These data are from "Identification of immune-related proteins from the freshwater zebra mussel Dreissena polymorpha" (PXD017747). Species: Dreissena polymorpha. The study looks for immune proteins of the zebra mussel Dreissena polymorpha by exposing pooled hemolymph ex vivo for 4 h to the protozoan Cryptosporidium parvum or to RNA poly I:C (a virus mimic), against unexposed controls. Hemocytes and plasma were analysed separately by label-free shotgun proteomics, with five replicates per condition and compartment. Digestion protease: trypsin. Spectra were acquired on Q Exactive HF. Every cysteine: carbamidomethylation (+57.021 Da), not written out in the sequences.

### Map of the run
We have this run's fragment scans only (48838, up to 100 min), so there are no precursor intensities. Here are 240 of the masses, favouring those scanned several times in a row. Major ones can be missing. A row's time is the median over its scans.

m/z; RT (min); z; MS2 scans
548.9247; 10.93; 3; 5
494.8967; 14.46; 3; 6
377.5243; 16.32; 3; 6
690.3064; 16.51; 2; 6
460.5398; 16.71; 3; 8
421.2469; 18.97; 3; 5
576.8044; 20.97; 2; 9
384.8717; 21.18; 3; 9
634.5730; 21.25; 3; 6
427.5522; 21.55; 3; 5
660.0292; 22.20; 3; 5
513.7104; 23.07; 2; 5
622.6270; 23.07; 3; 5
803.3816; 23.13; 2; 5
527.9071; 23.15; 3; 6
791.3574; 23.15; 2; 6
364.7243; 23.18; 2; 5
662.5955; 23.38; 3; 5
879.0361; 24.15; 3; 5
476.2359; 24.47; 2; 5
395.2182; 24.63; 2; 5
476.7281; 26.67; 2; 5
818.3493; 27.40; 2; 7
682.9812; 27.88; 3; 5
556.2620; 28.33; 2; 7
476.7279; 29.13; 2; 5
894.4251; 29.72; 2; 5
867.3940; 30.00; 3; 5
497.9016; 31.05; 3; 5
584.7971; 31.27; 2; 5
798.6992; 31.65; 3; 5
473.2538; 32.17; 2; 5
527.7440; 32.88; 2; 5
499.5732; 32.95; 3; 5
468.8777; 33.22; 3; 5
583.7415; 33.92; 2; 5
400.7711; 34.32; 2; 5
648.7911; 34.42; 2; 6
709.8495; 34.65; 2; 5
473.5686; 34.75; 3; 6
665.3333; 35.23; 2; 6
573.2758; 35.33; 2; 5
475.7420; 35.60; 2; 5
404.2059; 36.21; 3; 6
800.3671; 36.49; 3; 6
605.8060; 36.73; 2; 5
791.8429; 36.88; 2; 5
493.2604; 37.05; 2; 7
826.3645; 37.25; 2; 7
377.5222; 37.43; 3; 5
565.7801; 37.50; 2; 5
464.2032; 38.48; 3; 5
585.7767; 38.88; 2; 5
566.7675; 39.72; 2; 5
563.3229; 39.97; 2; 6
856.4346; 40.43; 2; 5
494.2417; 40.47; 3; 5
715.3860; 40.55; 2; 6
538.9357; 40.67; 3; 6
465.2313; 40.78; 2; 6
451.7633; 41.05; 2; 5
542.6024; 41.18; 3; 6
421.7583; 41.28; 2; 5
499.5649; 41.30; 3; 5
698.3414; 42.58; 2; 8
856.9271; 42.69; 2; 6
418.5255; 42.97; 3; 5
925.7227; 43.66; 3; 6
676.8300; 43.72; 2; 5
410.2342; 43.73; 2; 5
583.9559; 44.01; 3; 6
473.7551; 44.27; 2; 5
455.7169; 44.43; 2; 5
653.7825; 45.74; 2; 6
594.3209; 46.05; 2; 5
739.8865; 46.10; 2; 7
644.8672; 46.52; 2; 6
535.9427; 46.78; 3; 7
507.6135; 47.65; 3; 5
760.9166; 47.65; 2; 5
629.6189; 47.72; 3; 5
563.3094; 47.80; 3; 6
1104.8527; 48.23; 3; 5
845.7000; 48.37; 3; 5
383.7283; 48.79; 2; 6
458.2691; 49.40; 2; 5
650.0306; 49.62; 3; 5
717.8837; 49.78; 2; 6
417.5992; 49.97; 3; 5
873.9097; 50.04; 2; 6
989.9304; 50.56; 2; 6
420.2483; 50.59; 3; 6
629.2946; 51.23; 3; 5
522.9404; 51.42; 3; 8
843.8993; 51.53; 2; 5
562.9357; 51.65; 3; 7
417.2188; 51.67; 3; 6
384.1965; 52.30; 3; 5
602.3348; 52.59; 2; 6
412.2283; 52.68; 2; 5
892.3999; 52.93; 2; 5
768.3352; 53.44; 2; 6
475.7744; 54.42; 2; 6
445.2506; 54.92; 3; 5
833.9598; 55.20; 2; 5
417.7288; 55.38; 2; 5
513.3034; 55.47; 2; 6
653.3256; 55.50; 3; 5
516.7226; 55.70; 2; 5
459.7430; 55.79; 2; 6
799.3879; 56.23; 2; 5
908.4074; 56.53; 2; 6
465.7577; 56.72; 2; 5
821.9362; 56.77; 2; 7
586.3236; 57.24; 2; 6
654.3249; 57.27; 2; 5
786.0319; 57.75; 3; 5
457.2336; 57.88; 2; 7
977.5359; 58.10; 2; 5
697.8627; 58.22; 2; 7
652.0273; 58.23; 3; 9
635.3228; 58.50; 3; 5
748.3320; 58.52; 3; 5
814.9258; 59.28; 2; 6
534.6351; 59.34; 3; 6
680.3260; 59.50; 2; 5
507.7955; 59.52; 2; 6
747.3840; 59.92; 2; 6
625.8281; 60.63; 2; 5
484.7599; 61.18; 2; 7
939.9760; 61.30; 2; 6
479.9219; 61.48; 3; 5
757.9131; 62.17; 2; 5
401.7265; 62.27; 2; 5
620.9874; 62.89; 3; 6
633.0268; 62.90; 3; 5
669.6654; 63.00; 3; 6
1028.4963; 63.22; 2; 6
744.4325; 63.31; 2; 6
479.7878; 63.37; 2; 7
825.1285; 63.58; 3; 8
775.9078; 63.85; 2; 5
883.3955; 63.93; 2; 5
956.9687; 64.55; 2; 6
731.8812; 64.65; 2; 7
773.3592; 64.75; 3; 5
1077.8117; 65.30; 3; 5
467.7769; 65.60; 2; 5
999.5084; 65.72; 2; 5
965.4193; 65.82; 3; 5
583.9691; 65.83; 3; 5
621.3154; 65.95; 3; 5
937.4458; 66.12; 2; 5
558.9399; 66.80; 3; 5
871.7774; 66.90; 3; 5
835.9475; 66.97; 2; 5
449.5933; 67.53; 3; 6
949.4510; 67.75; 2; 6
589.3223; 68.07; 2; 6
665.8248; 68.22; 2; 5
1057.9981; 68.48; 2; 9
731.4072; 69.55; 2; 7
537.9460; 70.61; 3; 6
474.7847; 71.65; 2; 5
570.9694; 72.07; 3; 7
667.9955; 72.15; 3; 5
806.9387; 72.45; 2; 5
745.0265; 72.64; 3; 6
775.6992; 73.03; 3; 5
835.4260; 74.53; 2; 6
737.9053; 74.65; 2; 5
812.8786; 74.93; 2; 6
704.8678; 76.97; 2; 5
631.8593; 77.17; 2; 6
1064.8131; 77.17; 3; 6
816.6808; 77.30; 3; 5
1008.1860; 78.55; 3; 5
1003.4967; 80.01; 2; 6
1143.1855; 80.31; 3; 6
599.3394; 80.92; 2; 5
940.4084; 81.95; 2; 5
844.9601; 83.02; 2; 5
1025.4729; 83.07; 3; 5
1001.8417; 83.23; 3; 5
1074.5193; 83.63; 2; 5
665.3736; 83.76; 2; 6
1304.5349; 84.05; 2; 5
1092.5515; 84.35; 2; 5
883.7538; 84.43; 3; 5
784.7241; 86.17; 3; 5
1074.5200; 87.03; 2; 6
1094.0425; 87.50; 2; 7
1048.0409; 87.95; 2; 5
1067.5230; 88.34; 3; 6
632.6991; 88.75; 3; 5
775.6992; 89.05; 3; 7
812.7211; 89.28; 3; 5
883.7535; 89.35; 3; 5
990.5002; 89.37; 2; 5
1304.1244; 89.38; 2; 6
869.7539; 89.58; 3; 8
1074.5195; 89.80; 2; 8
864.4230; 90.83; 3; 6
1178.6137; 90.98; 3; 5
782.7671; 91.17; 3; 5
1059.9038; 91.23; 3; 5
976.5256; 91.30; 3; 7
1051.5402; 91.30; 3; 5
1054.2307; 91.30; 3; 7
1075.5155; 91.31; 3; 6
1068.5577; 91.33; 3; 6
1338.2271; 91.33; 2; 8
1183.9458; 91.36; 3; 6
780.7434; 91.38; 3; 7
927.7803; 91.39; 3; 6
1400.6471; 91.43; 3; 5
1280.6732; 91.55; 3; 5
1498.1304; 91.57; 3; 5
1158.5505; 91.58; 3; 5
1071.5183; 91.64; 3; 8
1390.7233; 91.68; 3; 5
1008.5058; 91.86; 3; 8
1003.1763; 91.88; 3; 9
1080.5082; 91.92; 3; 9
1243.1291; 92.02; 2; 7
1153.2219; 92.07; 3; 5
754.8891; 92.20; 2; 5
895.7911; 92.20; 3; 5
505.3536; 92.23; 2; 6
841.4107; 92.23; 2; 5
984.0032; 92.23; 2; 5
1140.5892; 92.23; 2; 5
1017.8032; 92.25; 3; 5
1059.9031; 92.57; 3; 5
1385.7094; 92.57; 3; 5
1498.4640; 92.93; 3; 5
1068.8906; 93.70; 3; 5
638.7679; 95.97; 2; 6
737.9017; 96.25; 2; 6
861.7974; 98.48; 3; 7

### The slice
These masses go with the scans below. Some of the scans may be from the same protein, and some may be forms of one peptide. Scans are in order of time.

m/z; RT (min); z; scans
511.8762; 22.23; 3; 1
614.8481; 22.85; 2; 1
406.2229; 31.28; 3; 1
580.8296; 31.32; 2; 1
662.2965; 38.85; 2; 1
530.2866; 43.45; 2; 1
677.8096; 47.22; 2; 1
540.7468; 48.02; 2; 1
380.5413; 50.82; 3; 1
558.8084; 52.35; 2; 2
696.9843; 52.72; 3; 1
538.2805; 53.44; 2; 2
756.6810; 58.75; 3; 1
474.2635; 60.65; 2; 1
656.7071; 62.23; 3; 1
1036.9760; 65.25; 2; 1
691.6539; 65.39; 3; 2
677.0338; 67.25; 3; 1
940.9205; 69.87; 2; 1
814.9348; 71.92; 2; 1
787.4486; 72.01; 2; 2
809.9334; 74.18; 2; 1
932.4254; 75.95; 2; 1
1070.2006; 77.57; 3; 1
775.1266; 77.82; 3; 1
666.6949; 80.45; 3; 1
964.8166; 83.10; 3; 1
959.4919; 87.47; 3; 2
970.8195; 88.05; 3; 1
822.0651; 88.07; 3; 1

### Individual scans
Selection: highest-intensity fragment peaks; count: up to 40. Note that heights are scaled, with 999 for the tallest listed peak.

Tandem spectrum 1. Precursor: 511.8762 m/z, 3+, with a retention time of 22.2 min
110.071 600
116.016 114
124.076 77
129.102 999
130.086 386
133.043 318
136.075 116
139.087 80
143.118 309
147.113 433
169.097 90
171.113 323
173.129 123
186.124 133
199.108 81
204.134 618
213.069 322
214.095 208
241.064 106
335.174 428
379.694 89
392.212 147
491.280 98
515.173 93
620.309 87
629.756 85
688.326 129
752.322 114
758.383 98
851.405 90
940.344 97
Assignments: 147.11 (y1 +K), 204.13 (y2 +G), 335.17 (y3 +M), 620.31 (y6 +DAV), 515.17 (b8^2+), 129.10 (y1-18), 130.09 (y1-17), 186.12 (y2-18), 133.04 (a1), 143.12 (int. AV-28), 171.11 (int. AV), 110.07 (Imm-H)
Shortlist:
- CPEETCHDAVMGK: 0.90

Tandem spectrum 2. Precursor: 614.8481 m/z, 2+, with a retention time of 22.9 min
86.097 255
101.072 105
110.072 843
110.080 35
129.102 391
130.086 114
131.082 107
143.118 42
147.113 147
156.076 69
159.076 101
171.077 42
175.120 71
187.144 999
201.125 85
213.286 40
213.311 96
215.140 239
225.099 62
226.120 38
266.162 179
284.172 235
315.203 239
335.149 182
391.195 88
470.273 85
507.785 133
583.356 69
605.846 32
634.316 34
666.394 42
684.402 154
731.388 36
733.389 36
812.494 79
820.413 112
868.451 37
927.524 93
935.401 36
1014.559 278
Assignments: 147.11 (y1 +K), 284.17 (y2 +H), 470.27 (y4 +SV), 583.36 (y5 +L), 684.40 (y6 +T), 812.49 (y7 +K), 927.52 (y8 +D), 1014.56 (y9 +S), 507.79 (y9^2+), 215.14 (b2 +TL), 129.10 (y1-18), 130.09 (y1-17), 266.16 (y2-18), 666.39 (y6-18), 187.14 (a2), 605.85 (precursor-18^2+), 201.13 (int. LS), 86.10 (Imm-L/I), 110.07 (Imm-H)
Shortlist:
- TLSDKTLSVHK: 0.99

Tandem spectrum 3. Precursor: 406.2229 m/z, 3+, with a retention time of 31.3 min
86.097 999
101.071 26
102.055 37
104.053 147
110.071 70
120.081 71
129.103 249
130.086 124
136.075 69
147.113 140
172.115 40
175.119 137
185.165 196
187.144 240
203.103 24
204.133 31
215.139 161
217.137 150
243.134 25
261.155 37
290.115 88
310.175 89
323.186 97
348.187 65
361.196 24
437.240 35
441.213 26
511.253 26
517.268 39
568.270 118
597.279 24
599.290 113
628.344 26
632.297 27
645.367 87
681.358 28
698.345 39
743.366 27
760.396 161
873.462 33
Assignments: 147.11 (y1 +K), 261.16 (y2 +N), 645.37 (y5 +VRE), 323.19 (y5^2+), 760.40 (y6 +D), 437.24 (y7^2+ +L), 243.13 (b2 +LE), 129.10 (y1-18), 130.09 (y1-17), 628.34 (y5-17), 743.37 (y6-17), 215.14 (a2), 86.10 (Imm-L/I), 102.06 (Imm-E)
Shortlist:
- LETLDVRENK: 0.99

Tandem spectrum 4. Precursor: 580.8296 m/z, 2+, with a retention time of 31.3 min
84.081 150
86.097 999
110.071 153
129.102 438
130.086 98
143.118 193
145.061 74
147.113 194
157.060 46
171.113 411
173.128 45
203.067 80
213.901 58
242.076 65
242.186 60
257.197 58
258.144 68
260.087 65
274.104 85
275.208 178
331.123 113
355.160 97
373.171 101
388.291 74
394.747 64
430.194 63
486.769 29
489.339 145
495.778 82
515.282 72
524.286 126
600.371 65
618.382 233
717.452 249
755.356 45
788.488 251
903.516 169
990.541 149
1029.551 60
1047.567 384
Assignments: 147.11 (y1 +K), 275.21 (y2 +K), 388.29 (y3 +L), 489.34 (y4 +T), 618.38 (y5 +E), 717.45 (y6 +V), 788.49 (y7 +A), 394.75 (y7^2+), 903.52 (y8 +D), 990.54 (y9 +S), 495.78 (y9^2+), 1047.57 (y10 +G), 524.29 (y10^2+), 171.11 (b2 +LG), 258.14 (b3 +S), 373.17 (b4 +D), 129.10 (y1-18), 130.09 (y1-17), 257.20 (y2-18), 600.37 (y5-18), 486.77 (y9-18^2+), 1029.55 (y10-18), 515.28 (y10-18^2+), 355.16 (b4-18), 755.36 (b8-18), 143.12 (a2), 145.06 (int. GS), 203.07 (int. SD), 242.08 (int. GSD-18), 242.19 (int. LK), 260.09 (int. GSD), 274.10 (int. SDA), 331.12 (int. GSDA), 84.08 (Imm-K-17), 86.10 (Imm-L/I)
Shortlist:
- LGSDAVETLKK: 0.99

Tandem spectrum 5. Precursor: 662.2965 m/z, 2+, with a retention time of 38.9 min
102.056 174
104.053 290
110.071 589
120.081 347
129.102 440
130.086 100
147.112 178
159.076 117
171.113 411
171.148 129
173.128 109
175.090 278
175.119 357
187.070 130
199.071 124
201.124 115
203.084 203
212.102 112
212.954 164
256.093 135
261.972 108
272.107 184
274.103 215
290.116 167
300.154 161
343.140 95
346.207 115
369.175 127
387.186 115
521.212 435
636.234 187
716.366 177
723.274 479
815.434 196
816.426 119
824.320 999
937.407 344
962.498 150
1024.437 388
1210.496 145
Assignments: 175.12 (y1 +R), 521.21 (y4 +ACD), 636.23 (y5 +D), 723.27 (y6 +S), 824.32 (y7 +T), 937.41 (y8 +L), 1024.44 (y9 +S), 1210.50 (y11 +GE), 171.11 (b2 +LG), 300.15 (b3 +E), 387.19 (b4 +S), 369.18 (b4-18), 159.08 (int. GE-28), 173.13 (int. SL-28), 187.07 (int. GE), 201.12 (int. SL), 256.09 (int. GES-18), 274.10 (int. GES), 102.06 (Imm-E)
Shortlist:
- LGESLTSDACDR: 0.99

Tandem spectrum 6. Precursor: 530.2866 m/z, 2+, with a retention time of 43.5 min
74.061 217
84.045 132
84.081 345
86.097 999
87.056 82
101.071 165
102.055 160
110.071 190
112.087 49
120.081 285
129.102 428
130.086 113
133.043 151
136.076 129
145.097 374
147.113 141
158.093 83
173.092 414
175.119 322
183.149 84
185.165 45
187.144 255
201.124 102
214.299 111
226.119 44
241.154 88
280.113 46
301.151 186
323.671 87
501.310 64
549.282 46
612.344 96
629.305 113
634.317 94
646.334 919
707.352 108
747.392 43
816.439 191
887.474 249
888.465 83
Assignments: 175.12 (y1 +R), 549.28 (y4 +LTC), 646.33 (y5 +P), 323.67 (y5^2+), 816.44 (y7 +GL), 887.47 (y8 +A), 173.09 (b2 +TA), 301.15 (b4 +AG), 158.09 (y1-17), 629.31 (y5-17), 226.12 (b3-18), 74.06 (a1), 145.10 (a2), 86.10 (Imm-L/I), 112.09 (Imm-R-17), 133.04 (Imm-C(cam))
Shortlist:
- TAAGLPLTCR: 0.99

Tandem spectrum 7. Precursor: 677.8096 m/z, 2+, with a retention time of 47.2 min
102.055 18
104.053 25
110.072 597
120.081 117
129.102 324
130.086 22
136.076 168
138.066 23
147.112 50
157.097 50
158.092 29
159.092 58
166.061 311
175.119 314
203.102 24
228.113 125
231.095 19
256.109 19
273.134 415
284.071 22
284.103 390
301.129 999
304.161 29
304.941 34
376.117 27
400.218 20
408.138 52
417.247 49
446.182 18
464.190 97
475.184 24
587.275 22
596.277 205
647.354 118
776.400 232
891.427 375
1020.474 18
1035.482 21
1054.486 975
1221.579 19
Assignments: 175.12 (y1 +R), 304.16 (y2 +E), 417.25 (y3 +L), 647.35 (y5 +MV), 776.40 (y6 +E), 891.43 (y7 +D), 1054.49 (y8 +Y), 596.28 (y9^2+ +H), 301.13 (b2 +YH), 464.19 (b3 +Y), 158.09 (y1-17), 400.22 (y3-17), 587.28 (y9-18^2+), 446.18 (b3-18), 273.13 (a2), 376.12 (int. DEM), 408.14 (int. YDE), 475.18 (int. DEMV), 102.06 (Imm-E), 104.05 (Imm-M), 110.07 (Imm-H), 136.08 (Imm-Y)
Shortlist:
- YHYDEMVLER: 0.99

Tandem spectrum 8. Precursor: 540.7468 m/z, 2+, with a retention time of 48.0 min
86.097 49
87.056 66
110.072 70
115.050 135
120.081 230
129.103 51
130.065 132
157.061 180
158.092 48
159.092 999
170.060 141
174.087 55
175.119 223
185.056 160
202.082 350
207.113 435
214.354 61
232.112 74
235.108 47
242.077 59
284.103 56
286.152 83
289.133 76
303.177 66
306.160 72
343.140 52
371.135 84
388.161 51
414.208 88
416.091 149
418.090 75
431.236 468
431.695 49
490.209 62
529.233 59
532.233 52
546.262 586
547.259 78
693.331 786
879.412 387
Assignments: 175.12 (y1 +R), 303.18 (y2 +Q), 431.24 (y3 +Q), 546.26 (y4 +D), 693.33 (y5 +F), 879.41 (y6 +W), 202.08 (b2 +SN), 388.16 (b3 +W), 158.09 (y1-17), 286.15 (y2-17), 414.21 (y3-17), 529.23 (y4-17), 431.70 (y6-17^2+), 185.06 (b2-17), 371.14 (b3-17), 174.09 (a2), 532.23 (precursor-17^2+), 87.06 (Imm-N), 120.08 (Imm-F), 159.09 (Imm-W)
Shortlist:
- SNWFDQQR: 0.99

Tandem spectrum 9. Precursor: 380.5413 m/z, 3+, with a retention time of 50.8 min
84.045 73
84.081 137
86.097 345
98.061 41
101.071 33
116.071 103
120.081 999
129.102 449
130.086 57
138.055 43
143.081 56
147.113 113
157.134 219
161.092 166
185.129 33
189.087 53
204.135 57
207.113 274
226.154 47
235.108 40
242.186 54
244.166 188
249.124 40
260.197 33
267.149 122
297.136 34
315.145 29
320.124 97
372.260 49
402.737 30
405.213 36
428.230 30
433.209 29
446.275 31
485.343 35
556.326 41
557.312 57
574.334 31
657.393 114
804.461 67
Assignments: 147.11 (y1 +K), 244.17 (y2 +P), 372.26 (y3 +K), 485.34 (y4 +L), 657.39 (y6 +GD), 804.46 (y7 +F), 402.74 (y7^2+), 189.09 (b2 +TS), 129.10 (y1-18), 130.09 (y1-17), 226.15 (y2-18), 161.09 (a2), 207.11 (int. SF-28), 235.11 (int. SF), 242.19 (int. LK), 320.12 (int. FGD), 433.21 (int. FGDL), 84.08 (Imm-K-17), 86.10 (Imm-L/I), 120.08 (Imm-F)
Shortlist:
- TSFFGDLKPK: 0.99

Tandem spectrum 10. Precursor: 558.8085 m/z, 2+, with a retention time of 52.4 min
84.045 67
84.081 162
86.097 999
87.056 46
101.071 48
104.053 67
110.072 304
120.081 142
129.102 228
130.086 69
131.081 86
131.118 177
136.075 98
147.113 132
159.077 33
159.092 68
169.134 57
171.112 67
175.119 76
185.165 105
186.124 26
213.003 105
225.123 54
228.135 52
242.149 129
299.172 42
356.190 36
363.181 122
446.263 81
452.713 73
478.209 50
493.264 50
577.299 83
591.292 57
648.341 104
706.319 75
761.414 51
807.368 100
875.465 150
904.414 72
Assignments: 147.11 (y1 +K), 446.26 (y4 +GLE), 577.30 (y5 +M), 648.34 (y6 +A), 761.41 (y7 +L), 875.47 (y8 +N), 242.15 (b2 +IQ), 356.19 (b3 +N), 129.10 (y1-18), 130.09 (y1-17), 493.26 (y9-18^2+), 225.12 (b2-17), 171.11 (int. GL), 228.14 (int. NL), 299.17 (int. NLA), 84.05 (Imm-E-18), 84.08 (Imm-K-17), 86.10 (Imm-L/I), 87.06 (Imm-N), 101.07 (Imm-Q), 104.05 (Imm-M)
Shortlist:
- IQNLAMGLEK: 0.99

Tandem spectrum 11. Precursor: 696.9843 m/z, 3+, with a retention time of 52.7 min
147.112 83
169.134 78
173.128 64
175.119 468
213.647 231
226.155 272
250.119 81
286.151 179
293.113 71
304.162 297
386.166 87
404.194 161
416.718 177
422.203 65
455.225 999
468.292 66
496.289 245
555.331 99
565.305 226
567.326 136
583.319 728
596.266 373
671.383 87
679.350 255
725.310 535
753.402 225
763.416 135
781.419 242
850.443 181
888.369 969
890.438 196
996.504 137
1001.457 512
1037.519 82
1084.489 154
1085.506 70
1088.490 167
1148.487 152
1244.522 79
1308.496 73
Assignments: 175.12 (y1 +R), 304.16 (y2 +E), 596.27 (y4 +YE), 725.31 (y5 +E), 888.37 (y6 +Y), 1001.46 (y7 +L), 1148.49 (y8 +M[+15.9949]), 286.15 (b2 +RE), 496.29 (b4 +PL), 583.32 (b5 +S), 781.42 (b7 +PT), 1088.49 (b9 +CM[+15.9949]), 1084.49 (y8-64), 1244.52 (y9-64), 565.31 (b5-18), 763.42 (b7-18), 468.29 (a4), 293.11 (int. YE)
Shortlist:
- REPLSPTCM[+15.9949]LYEYEER: 0.99

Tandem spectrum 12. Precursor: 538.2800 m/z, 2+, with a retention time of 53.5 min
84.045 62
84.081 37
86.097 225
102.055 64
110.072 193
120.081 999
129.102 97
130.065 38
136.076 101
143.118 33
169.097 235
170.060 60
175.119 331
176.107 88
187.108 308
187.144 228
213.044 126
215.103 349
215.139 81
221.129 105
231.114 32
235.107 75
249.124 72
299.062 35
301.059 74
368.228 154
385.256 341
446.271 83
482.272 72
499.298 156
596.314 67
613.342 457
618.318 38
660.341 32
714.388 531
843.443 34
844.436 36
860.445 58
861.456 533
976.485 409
Assignments: 175.12 (y1 +R), 385.26 (y3 +PL), 499.30 (y4 +N), 613.34 (y5 +N), 714.39 (y6 +T), 861.46 (y7 +F), 976.49 (y8 +D), 215.10 (b2 +VD), 368.23 (y3-17), 482.27 (y4-17), 596.31 (y5-17), 843.44 (y7-18), 844.44 (y7-17), 187.11 (a2), 221.13 (int. FT-28), 231.11 (int. FT-18), 249.12 (int. FT), 86.10 (Imm-L/I), 120.08 (Imm-F)
Shortlist:
- VDFTNNPLR: 0.99

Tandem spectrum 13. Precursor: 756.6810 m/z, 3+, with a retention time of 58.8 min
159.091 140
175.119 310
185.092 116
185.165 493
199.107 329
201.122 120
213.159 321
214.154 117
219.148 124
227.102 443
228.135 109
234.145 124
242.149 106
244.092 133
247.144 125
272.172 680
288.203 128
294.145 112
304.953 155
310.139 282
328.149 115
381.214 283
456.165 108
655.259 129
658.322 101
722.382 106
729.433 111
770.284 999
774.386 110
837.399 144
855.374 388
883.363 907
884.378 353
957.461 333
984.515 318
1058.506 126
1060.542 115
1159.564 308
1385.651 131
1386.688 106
Assignments: 234.15 (y2 +SK), 381.21 (y3 +F), 658.32 (y5 +NY), 957.46 (y8 +GEL), 1058.51 (y9 +T), 1159.56 (y10 +T), 1385.65 (y12 +PE), 456.17 (b4), 655.26 (b6 +AQ), 770.28 (b7 +D), 883.36 (b8 +L), 855.37 (a8), 310.14 (int. PET-18), 328.15 (int. PET)
Shortlist:
- HGTCAQDLPETTGELNYFSK: 0.99

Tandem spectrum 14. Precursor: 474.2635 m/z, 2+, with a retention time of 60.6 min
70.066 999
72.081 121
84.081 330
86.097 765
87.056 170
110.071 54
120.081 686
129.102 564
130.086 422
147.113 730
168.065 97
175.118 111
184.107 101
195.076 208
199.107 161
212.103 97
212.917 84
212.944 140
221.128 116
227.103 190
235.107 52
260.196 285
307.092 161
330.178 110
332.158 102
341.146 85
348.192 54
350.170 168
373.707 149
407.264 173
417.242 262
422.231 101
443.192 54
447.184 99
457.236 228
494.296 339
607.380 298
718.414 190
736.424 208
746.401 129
Assignments: 147.11 (y1 +K), 260.20 (y2 +L), 407.26 (y3 +F), 494.30 (y4 +S), 607.38 (y5 +L), 736.42 (y6 +E), 417.24 (y7^2+ +P), 212.10 (b2 +NP), 341.15 (b3 +E), 129.10 (y1-18), 130.09 (y1-17), 718.41 (y6-18), 195.08 (b2-17), 87.06 (a1), 184.11 (a2), 199.11 (int. PE-28), 227.10 (int. PE), 235.11 (int. SF), 330.18 (int. LSF-18), 348.19 (int. LSF), 70.07 (Imm-P), 84.08 (Imm-K-17), 86.10 (Imm-L/I), 120.08 (Imm-F)
Shortlist:
- NPELSFLK: 0.99

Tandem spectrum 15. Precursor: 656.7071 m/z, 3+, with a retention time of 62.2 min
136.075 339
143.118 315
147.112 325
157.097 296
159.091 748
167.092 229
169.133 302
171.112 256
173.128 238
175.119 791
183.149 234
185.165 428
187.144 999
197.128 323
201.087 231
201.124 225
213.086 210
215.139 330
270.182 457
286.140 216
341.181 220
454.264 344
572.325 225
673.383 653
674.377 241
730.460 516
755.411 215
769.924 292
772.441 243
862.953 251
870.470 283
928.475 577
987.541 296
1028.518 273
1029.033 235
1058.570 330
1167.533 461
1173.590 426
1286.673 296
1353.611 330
Assignments: 175.12 (y1 +R), 572.33 (y4 +HLF), 673.38 (y5 +T), 772.44 (y6 +V), 987.54 (y8 +NT), 1058.57 (y9 +A), 1173.59 (y10 +D), 1286.67 (y11 +L), 870.47 (y15^2+), 755.41 (y6-17), 341.18 (int. PDK), 454.26 (int. PDKL)
Shortlist:
- KVPDKLLDANTVTHLFR with an M+1 precursor: 0.99

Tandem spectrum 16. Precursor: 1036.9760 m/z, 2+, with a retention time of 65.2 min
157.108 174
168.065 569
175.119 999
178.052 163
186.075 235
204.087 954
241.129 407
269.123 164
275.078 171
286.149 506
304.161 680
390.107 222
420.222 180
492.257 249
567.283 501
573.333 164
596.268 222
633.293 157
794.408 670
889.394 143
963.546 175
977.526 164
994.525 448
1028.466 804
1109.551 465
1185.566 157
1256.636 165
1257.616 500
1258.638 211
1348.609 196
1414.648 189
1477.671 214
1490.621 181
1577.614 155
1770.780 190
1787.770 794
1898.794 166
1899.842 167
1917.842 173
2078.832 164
Against scan 11, the neutral mass is about 15.99 Da lighter. Shared peaks include that scan's b2, y1, y2 and y4.
Assignments: 175.12 (y1 +R), 304.16 (y2 +E), 596.27 (y4 +YE), 1490.62 (y11), 1787.77 (y14 +PLS), 286.15 (b2 +RE), 1185.57 (b10), 1348.61 (b11 +Y), 1477.67 (b12 +E), 1898.79 (b15 +YEE), 157.11 (y1-18), 1770.78 (y14-17), 1899.84 (y15-17), 269.12 (b2-17), 1028.47 (precursor-17^2+)
Shortlist:
- REPLSPTCMLYEYEER: 0.90

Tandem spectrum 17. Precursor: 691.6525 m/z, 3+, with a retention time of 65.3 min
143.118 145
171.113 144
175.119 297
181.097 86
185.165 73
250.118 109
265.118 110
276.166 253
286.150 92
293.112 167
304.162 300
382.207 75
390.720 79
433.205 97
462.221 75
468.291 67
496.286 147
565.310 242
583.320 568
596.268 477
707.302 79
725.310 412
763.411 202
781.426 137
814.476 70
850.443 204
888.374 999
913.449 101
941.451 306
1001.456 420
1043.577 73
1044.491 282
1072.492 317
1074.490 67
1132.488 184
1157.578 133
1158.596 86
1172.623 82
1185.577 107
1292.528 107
The same neutral mass as scan 16, in a different charge state and at about the same time. Shared peaks include scan 16's b2, b10, y1, y2 and y4.
Assignments: 175.12 (y1 +R), 304.16 (y2 +E), 433.21 (y3 +E), 596.27 (y4 +Y), 725.31 (y5 +E), 888.37 (y6 +Y), 1001.46 (y7 +L), 1132.49 (y8 +M), 1292.53 (y9 +C), 286.15 (b2 +RE), 496.29 (b4 +PL), 583.32 (b5 +S), 781.43 (b7 +PT), 941.45 (b8 +C), 1072.49 (b9 +M), 1185.58 (b10 +L), 707.30 (y5-18), 565.31 (b5-18), 763.41 (b7-18), 382.21 (b7-18^2+), 462.22 (b8-18^2+), 468.29 (a4), 1044.49 (a9), 1157.58 (a10), 265.12 (int. YE-28), 293.11 (int. YE)
Shortlist:
- REPLSPTCMLYEYEER: 0.99

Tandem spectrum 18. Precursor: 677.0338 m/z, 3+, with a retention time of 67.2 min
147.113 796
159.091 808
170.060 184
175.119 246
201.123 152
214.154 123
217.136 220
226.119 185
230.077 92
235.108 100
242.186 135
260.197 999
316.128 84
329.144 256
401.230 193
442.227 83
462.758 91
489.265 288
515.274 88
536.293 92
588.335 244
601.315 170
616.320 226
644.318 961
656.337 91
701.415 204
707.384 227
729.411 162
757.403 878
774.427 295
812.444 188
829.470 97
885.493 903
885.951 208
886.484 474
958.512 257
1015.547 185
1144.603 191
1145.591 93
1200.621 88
Assignments: 147.11 (y1 +K), 260.20 (y2 +I), 489.27 (y4 +ND), 588.34 (y5 +V), 701.42 (y6 +I), 829.47 (y7 +Q), 958.51 (y8 +E), 1144.60 (y9 +W), 401.23 (b3 +MIR), 201.12 (b3^2+), 515.27 (b4 +N), 644.32 (b5 +E), 757.40 (b6 +I), 885.49 (b7 +K), 536.29 (b8^2+ +W), 1200.62 (b9 +E), 242.19 (y2-18), 812.44 (y7-17), 656.34 (b10-17^2+), 217.14 (a2), 616.32 (a5), 729.41 (a6), 230.08 (int. ND), 316.13 (int. WE), 329.14 (int. VND), 442.23 (int. IVND), 159.09 (Imm-W)
Shortlist:
- MIRNEIKWEQIVNDIK: 0.99

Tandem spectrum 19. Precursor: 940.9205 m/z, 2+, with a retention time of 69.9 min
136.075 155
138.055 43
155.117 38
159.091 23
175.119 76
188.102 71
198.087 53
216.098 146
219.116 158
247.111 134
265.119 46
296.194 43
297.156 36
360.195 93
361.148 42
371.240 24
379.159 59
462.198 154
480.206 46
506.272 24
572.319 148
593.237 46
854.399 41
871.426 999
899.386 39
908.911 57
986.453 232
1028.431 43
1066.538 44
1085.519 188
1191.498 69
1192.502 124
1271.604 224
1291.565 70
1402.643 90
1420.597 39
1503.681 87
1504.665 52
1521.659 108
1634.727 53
Assignments: 175.12 (y1 +R), 899.39 (y7), 1028.43 (y8 +E), 1191.50 (y9 +Y), 247.11 (b2 +M[+15.9949]V), 360.20 (b3 +L), 219.12 (a2), 136.08 (Imm-Y), 1192.50 (y9 M+1)
Shortlist:
- M[+15.9949]VLTEVYECCVGFTR with an M+1 precursor: 0.85
- something else: 0.15

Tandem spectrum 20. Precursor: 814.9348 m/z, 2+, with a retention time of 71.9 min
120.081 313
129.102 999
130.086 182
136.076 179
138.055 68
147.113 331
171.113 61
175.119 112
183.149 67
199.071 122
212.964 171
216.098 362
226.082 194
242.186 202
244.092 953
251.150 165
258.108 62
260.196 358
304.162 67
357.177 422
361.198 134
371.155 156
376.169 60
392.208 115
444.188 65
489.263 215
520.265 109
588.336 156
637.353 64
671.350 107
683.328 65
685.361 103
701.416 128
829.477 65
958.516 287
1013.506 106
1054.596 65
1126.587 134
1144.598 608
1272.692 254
Compared with scan 18, this peptide measures about 400.22 Da lighter. Shared peaks include that scan's y1, y2, y4, y5, y6, y7, y8 and y9. Shifted by that mass: that scan's b5 to 244.09 (b2 here), b6 to 357.18 (b3 here).
Assignments: 147.11 (y1 +K), 260.20 (y2 +I), 489.26 (y4 +ND), 588.34 (y5 +V), 701.42 (y6 +I), 829.48 (y7 +Q), 958.52 (y8 +E), 1144.60 (y9 +W), 1272.69 (y10 +K), 244.09 (b2 +NE), 357.18 (b3 +I), 671.35 (b5 +KW), 129.10 (y1-18), 130.09 (y1-17), 242.19 (y2-18), 1126.59 (y9-18), 226.08 (b2-18), 216.10 (a2), 258.11 (int. EQ), 444.19 (int. WEQ)
Shortlist:
- NEIKWEQIVNDIK: 0.99

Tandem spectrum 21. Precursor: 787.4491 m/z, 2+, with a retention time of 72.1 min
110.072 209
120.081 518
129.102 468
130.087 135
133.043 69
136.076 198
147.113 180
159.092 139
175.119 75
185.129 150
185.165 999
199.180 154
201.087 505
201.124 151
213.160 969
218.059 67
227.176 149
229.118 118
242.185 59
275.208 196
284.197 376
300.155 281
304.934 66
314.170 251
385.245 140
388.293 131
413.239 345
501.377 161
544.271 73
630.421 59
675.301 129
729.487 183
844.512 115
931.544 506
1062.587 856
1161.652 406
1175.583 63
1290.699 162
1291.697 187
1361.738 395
Assignments: 147.11 (y1 +K), 275.21 (y2 +K), 388.29 (y3 +L), 501.38 (y4 +L), 630.42 (y5 +E), 729.49 (y6 +V), 844.51 (y7 +D), 931.54 (y8 +S), 1062.59 (y9 +M), 1161.65 (y10 +V), 1290.70 (y11 +E), 1361.74 (y12 +A), 213.16 (b2 +VL), 284.20 (b3 +A), 413.24 (b4 +E), 129.10 (y1-18), 130.09 (y1-17), 185.17 (a2), 385.25 (a4), 185.13 (int. LA), 199.18 (int. LL-28), 201.09 (int. AE), 201.12 (int. EV-28), 227.18 (int. LL), 229.12 (int. EV), 242.19 (int. LK), 300.16 (int. AEV), 314.17 (int. LAE), 1291.70 (y11 M+1)
Shortlist:
- VLAEVMSDVELLKK: 0.99

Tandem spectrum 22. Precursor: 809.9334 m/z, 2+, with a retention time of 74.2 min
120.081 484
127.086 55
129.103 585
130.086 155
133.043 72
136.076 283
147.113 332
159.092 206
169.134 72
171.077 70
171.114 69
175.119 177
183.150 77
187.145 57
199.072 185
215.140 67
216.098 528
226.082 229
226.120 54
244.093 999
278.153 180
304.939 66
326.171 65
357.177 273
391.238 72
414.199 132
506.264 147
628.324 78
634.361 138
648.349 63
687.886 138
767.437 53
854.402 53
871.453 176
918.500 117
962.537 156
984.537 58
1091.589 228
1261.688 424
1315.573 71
Assignments: 147.11 (y1 +K), 278.15 (y2 +M), 391.24 (y3 +I), 506.26 (y4 +D), 634.36 (y5 +K), 962.54 (y8 +NTL), 1261.69 (y11 +GLE), 687.89 (y12^2+ +I), 244.09 (b2 +NE), 357.18 (b3 +I), 414.20 (b4 +G), 129.10 (y1-18), 130.09 (y1-17), 226.08 (b2-18), 216.10 (a2), 171.11 (int. IG), 187.15 (int. TL-28), 215.14 (int. TL)
Shortlist:
- NEIGLENTLKDIMK with an M+1 precursor: 0.99

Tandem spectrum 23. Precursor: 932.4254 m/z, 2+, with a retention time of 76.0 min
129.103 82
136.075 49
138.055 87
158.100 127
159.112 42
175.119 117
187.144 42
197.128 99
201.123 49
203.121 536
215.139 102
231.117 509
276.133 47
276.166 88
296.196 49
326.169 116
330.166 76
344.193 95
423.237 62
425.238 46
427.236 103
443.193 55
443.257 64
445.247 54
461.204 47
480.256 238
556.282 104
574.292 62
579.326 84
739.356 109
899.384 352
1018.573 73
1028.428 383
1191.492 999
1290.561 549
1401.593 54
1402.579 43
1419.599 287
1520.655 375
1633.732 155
Assignments: 175.12 (y1 +R), 276.17 (y2 +T), 423.24 (y3 +F), 480.26 (y4 +G), 579.33 (y5 +V), 739.36 (y6 +C), 899.38 (y7 +C), 1028.43 (y8 +E), 1191.49 (y9 +Y), 1290.56 (y10 +V), 1419.60 (y11 +E), 1520.66 (y12 +T), 1633.73 (y13 +L), 231.12 (b2 +MV), 445.25 (b4 +LT), 574.29 (b5 +E), 1401.59 (y11-18), 1402.58 (y11-17), 427.24 (b4-18), 556.28 (b5-18), 203.12 (a2), 187.14 (int. LT-28), 197.13 (int. LT-18), 215.14 (int. LT), 330.17 (int. TEV), 136.08 (Imm-Y)
Shortlist:
- MVLTEVYECCVGFTR: 0.99

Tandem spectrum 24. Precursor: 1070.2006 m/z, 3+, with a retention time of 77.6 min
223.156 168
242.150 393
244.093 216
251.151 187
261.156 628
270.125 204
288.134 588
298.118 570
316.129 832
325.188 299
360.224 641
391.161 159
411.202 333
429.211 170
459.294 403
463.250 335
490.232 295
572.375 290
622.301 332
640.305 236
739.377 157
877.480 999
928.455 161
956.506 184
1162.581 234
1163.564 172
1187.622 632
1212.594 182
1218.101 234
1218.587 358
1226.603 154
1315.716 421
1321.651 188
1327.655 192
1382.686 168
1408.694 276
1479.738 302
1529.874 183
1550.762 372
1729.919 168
Assignments: 261.16 (y2 +NK), 360.22 (y3 +V), 459.29 (y4 +V), 572.38 (y5 +L), 1187.62 (y11), 1315.72 (y12 +K), 1729.92 (y16), 1162.58 (y21^2+), 1226.60 (y22^2+ +Q), 316.13 (b2 +EW), 429.21 (b3 +L), 1218.10 (y22-17^2+), 298.12 (b2-18), 411.20 (b3-18), 640.31 (b5-18), 739.38 (b6-18), 288.13 (a2), 242.15 (int. LQ)
Shortlist:
- EWLQTVQCASFEAETIKGCNGNILVVNK: 0.90

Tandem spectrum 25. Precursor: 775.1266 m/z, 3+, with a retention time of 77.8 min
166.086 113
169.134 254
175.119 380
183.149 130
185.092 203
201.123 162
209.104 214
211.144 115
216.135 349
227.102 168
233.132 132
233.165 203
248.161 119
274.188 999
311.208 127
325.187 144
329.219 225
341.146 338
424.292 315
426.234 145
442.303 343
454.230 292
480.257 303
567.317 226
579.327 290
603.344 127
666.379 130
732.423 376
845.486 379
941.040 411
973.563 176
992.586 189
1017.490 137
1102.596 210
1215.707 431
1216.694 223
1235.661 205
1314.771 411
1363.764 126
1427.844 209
Assignments: 175.12 (y1 +R), 274.19 (y2 +V), 603.34 (y5 +TLD), 845.49 (y7 +LE), 973.56 (y8 +K), 1102.60 (y9 +E), 1215.71 (y10 +L), 1314.77 (y11 +V), 1427.84 (y12 +I), 941.04 (y16^2+), 201.12 (b2 +IS), 329.22 (b3 +K), 442.30 (b4 +L), 311.21 (b3-18), 424.29 (b4-18), 183.15 (int. LP-28), 211.14 (int. LP), 216.14 (int. SK), 227.10 (int. PE), 341.15 (int. PEN), 454.23 (int. LPEN), 567.32 (int. PENLI), 666.38 (int. PENLIV)
Shortlist:
- ISKLPENLIVLEKLETLDVR with an M+1 precursor: 0.99

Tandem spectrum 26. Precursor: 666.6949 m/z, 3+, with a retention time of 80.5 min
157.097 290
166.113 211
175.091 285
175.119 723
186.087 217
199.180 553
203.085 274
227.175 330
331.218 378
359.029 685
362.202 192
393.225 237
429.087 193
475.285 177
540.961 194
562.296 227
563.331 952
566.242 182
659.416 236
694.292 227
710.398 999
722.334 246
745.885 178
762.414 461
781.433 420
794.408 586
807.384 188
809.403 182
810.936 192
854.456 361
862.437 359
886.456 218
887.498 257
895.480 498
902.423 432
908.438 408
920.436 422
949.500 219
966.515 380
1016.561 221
Assignments: 175.12 (y1 +R), 331.22 (y2 +R), 166.11 (y2^2+), 745.89 (y13^2+), 794.41 (y14^2+ +P), 562.30 (y15^3+ +P), 886.46 (y16^2+ +S), 227.18 (b2 +LL), 762.41 (y14-64^2+), 854.46 (y16-64^2+), 199.18 (a2)
Shortlist:
- LLSPPTGDLLDVLAM[+15.9949]DRR: 0.90

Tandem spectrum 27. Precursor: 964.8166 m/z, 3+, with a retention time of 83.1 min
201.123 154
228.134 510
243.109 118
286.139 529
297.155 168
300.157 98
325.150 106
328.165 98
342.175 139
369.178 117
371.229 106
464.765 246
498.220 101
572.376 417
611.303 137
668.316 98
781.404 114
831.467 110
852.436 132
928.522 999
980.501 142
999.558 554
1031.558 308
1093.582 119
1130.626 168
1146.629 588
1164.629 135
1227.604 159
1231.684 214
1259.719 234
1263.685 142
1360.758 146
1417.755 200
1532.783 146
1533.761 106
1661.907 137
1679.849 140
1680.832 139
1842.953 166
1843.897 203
Assignments: 831.47 (y7), 928.52 (y8 +P), 464.77 (y8^2+), 999.56 (y9 +A), 1146.63 (y10 +F), 1259.72 (y11 +L), 1360.76 (y12 +T), 1661.91 (y15 +GPF), 286.14 (b3 +VAD), 300.16 (int. ADI)
Shortlist:
- VADIADM[+15.9949]LQEEGPFTLFAPTNEALKR: 0.90
Probably co-isolated: QRNSYGGFSSTQDTVVALQALSMFGAR (3+, m/z 964.48): 668.32 (y6), 781.40 (y7), 852.44 (y8), 980.50 (y9), 1093.58 (y10), 1263.69 (y12)

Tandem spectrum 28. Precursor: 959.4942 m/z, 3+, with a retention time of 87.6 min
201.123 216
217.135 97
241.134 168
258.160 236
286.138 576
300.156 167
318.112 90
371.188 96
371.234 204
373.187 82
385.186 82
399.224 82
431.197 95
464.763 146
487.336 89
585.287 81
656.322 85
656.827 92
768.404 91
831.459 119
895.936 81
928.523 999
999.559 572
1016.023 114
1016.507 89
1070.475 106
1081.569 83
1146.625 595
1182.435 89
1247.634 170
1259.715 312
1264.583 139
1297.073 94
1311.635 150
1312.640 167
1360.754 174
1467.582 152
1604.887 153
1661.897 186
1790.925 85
Relative to scan 27, the neutral mass is about 15.97 Da lighter. Shared peaks include scan 27's y7, y8, y8^2+, y9, y10, y11, y12 and y15.
Assignments: 487.34 (y4), 831.46 (y7 +TNE), 928.52 (y8 +P), 464.76 (y8^2+), 999.56 (y9 +A), 1146.63 (y10 +F), 1259.72 (y11 +L), 1360.75 (y12 +T), 1604.89 (y14 +PF), 1661.90 (y15 +G), 1790.93 (y16 +E), 286.14 (b3 +VAD), 399.22 (b4 +I), 585.29 (b6 +AD), 1016.02 (y18-17^2+), 300.16 (int. ADI), 318.11 (int. ADM), 373.19 (int. MLQ), 431.20 (int. IADM)
Shortlist:
- VADIADMLQEEGPFTLFAPTNEALKR: 0.90

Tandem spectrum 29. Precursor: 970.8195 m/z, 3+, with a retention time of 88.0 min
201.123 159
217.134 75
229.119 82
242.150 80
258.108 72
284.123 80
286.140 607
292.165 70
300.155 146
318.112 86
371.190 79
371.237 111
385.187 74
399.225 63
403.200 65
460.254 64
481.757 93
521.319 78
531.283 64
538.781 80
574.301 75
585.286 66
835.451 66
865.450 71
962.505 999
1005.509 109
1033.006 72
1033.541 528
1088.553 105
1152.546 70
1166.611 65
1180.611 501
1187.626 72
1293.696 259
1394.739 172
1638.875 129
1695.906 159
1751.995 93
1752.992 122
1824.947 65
Assignments: 521.32 (y4), 865.45 (y7 +TNE), 962.51 (y8 +P), 481.76 (y8^2+), 1033.54 (y9 +A), 1180.61 (y10 +F), 1293.70 (y11 +L), 1394.74 (y12 +T), 1638.88 (y14 +PF), 1695.91 (y15 +G), 1824.95 (y16 +E), 286.14 (b3 +VAD), 399.23 (b4 +I), 585.29 (b6 +AD), 217.13 (y3-17^2+), 1033.01 (y18-17^2+), 201.12 (int. DI-28), 229.12 (int. DI), 242.15 (int. LQ), 258.11 (int. QE), 284.12 (int. EGP), 300.16 (int. ADI), 318.11 (int. ADM), 371.19 (int. LQE), 403.20 (int. GPFT)
Shortlist:
- VADIADMLQEEGPFTLFAPTNEAFKR: 0.99

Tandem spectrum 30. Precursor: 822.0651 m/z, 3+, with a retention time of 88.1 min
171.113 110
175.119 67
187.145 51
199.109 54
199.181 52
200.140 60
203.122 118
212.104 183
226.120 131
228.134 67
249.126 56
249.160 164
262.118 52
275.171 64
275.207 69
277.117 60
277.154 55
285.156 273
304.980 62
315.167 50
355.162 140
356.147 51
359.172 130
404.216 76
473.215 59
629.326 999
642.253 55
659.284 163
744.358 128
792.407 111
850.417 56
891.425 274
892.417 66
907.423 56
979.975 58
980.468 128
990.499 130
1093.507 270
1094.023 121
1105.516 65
Assignments: 275.17 (y3 +GAK), 404.22 (y4 +E), 629.33 (y6 +PQ), 315.17 (y6^2+), 744.36 (y7 +D), 891.43 (y8 +F), 990.50 (y9 +V), 1105.52 (y10 +D), 171.11 (b2 +GI), 285.16 (b3 +N), 200.14 (y2-18), 212.10 (int. PN), 226.12 (int. PQ), 228.13 (int. IN), 262.12 (int. NF), 355.16 (int. PQE), 359.17 (int. FPN), 473.22 (int. PNFN), 659.28 (int. PNFNAD)
Shortlist:
- GINLGDVFPNFNADVFDPQEGAK: 0.90

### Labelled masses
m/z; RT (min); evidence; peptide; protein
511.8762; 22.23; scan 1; CPEETCHDAVMGK; VWFC domain-containing protein (A0A9D4CCS6)
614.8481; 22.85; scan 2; TLSDKTLSVHK; FAS1 domain-containing protein (A0A9D3YET0)
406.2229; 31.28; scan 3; LETLDVRENK; Uncharacterized protein (A0A9D4RQR9)
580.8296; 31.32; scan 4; LGSDAVETLKK; FAS1 domain-containing protein (A0A9D3YET0)
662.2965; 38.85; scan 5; LGESLTSDACDR; VWFC domain-containing protein (A0A9D4CCS6)
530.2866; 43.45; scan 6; TAAGLPLTCR; Thioredoxin domain-containing protein (A0A9D4F9Z3)
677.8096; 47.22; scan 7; YHYDEMVLER; C1q domain-containing protein (A0A9D4JFC2)
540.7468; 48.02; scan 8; SNWFDQQR; FAS1 domain-containing protein (A0A9D3YET0)
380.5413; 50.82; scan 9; TSFFGDLKPK; VWFC domain-containing protein (A0A9D4CCS6)
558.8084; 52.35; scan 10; IQNLAMGLEK; C1q domain-containing protein (A0A9D4JFC2)
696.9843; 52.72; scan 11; REPLSPTCM[+15.9949]LYEYEER; C1q domain-containing protein (A0A9D4JB81)
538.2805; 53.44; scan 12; VDFTNNPLR; Uncharacterized protein (A0A9D4RQR9)
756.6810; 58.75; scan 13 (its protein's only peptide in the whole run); HGTCAQDLPETTGELNYFSK; Uncharacterized protein (A0A9D4GWN7) (rests on one peptide)
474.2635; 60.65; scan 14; NPELSFLK; FAS1 domain-containing protein (A0A9D3YET0)
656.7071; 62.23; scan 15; KVPDKLLDANTVTHLFR with an M+1 precursor; Proteasome subunit alpha type (A0A9D4R1C7)
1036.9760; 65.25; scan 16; REPLSPTCMLYEYEER; C1q domain-containing protein (A0A9D4JB81)
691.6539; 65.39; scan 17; REPLSPTCMLYEYEER; C1q domain-containing protein (A0A9D4JB81)
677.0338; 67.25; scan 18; MIRNEIKWEQIVNDIK; C1q domain-containing protein (A0A9D4JFC2)
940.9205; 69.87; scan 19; M[+15.9949]VLTEVYECCVGFTR with an M+1 precursor; FAS1 domain-containing protein (A0A9D3YET0)
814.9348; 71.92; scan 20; NEIKWEQIVNDIK; C1q domain-containing protein (A0A9D4JFC2)
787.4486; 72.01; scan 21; VLAEVMSDVELLKK; FAS1 domain-containing protein (A0A9D3YET0)
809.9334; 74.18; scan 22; NEIGLENTLKDIMK with an M+1 precursor; C1q domain-containing protein (A0A9D4JB81)
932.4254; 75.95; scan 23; MVLTEVYECCVGFTR; FAS1 domain-containing protein (A0A9D3YET0)
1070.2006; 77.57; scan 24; EWLQTVQCASFEAETIKGCNGNILVVNK; FAS1 domain-containing protein (A0A9D3YET0)
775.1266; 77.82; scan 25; ISKLPENLIVLEKLETLDVR with an M+1 precursor; Uncharacterized protein (A0A9D4RQR9)
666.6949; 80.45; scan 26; LLSPPTGDLLDVLAM[+15.9949]DRR; FAS1 domain-containing protein (A0A9D3YET0)
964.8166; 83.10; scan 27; VADIADM[+15.9949]LQEEGPFTLFAPTNEALKR; FAS1 domain-containing protein (A0A9D3YET0)
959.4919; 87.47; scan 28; VADIADMLQEEGPFTLFAPTNEALKR; FAS1 domain-containing protein (A0A9D3YET0)
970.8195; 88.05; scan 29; VADIADMLQEEGPFTLFAPTNEAFKR; a variant or close relative of FAS1 domain-containing protein (A0A9D3YET0)
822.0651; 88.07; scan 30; GINLGDVFPNFNADVFDPQEGAK; Thioredoxin domain-containing protein (A0A9D4F9Z3)

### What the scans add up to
- Scans 1, 5 and 9: 3 peptides of VWFC domain-containing protein (DPMN_064741, A0A9D4CCS6). These scans cover residues 55-66, 81-93 and 161-170 of its 174 residues.
- Scans 2, 4, 8, 14, 19, 21, 23, 24, 26, 27, 28 and 29: 10 peptides of FAS1 domain-containing protein (DPMN_084567, A0A9D3YET0) or of its close relatives.
- Scans 3, 12 and 25: 3 peptides of Uncharacterized protein (DPMN_001921, A0A9D4RQR9). These scans cover residues 95-117 and 179-187 of its 309 residues.
- Scans 6 and 30: 2 peptides of Thioredoxin domain-containing protein (DPMN_148507, A0A9D4F9Z3). These scans cover residues 2-24 and 124-133 of its 227 residues.
- Scans 7, 10, 18 and 20: 4 peptides of C1q domain-containing protein (DPMN_138144, A0A9D4JFC2). These scans cover residues 30-55 and 114-123 of its 270 residues.
- Scans 11, 16, 17 and 22: 2 peptides of C1q domain-containing protein (DPMN_133673, A0A9D4JB81). These scans cover residues 21-36 and 44-57 of its 290 residues.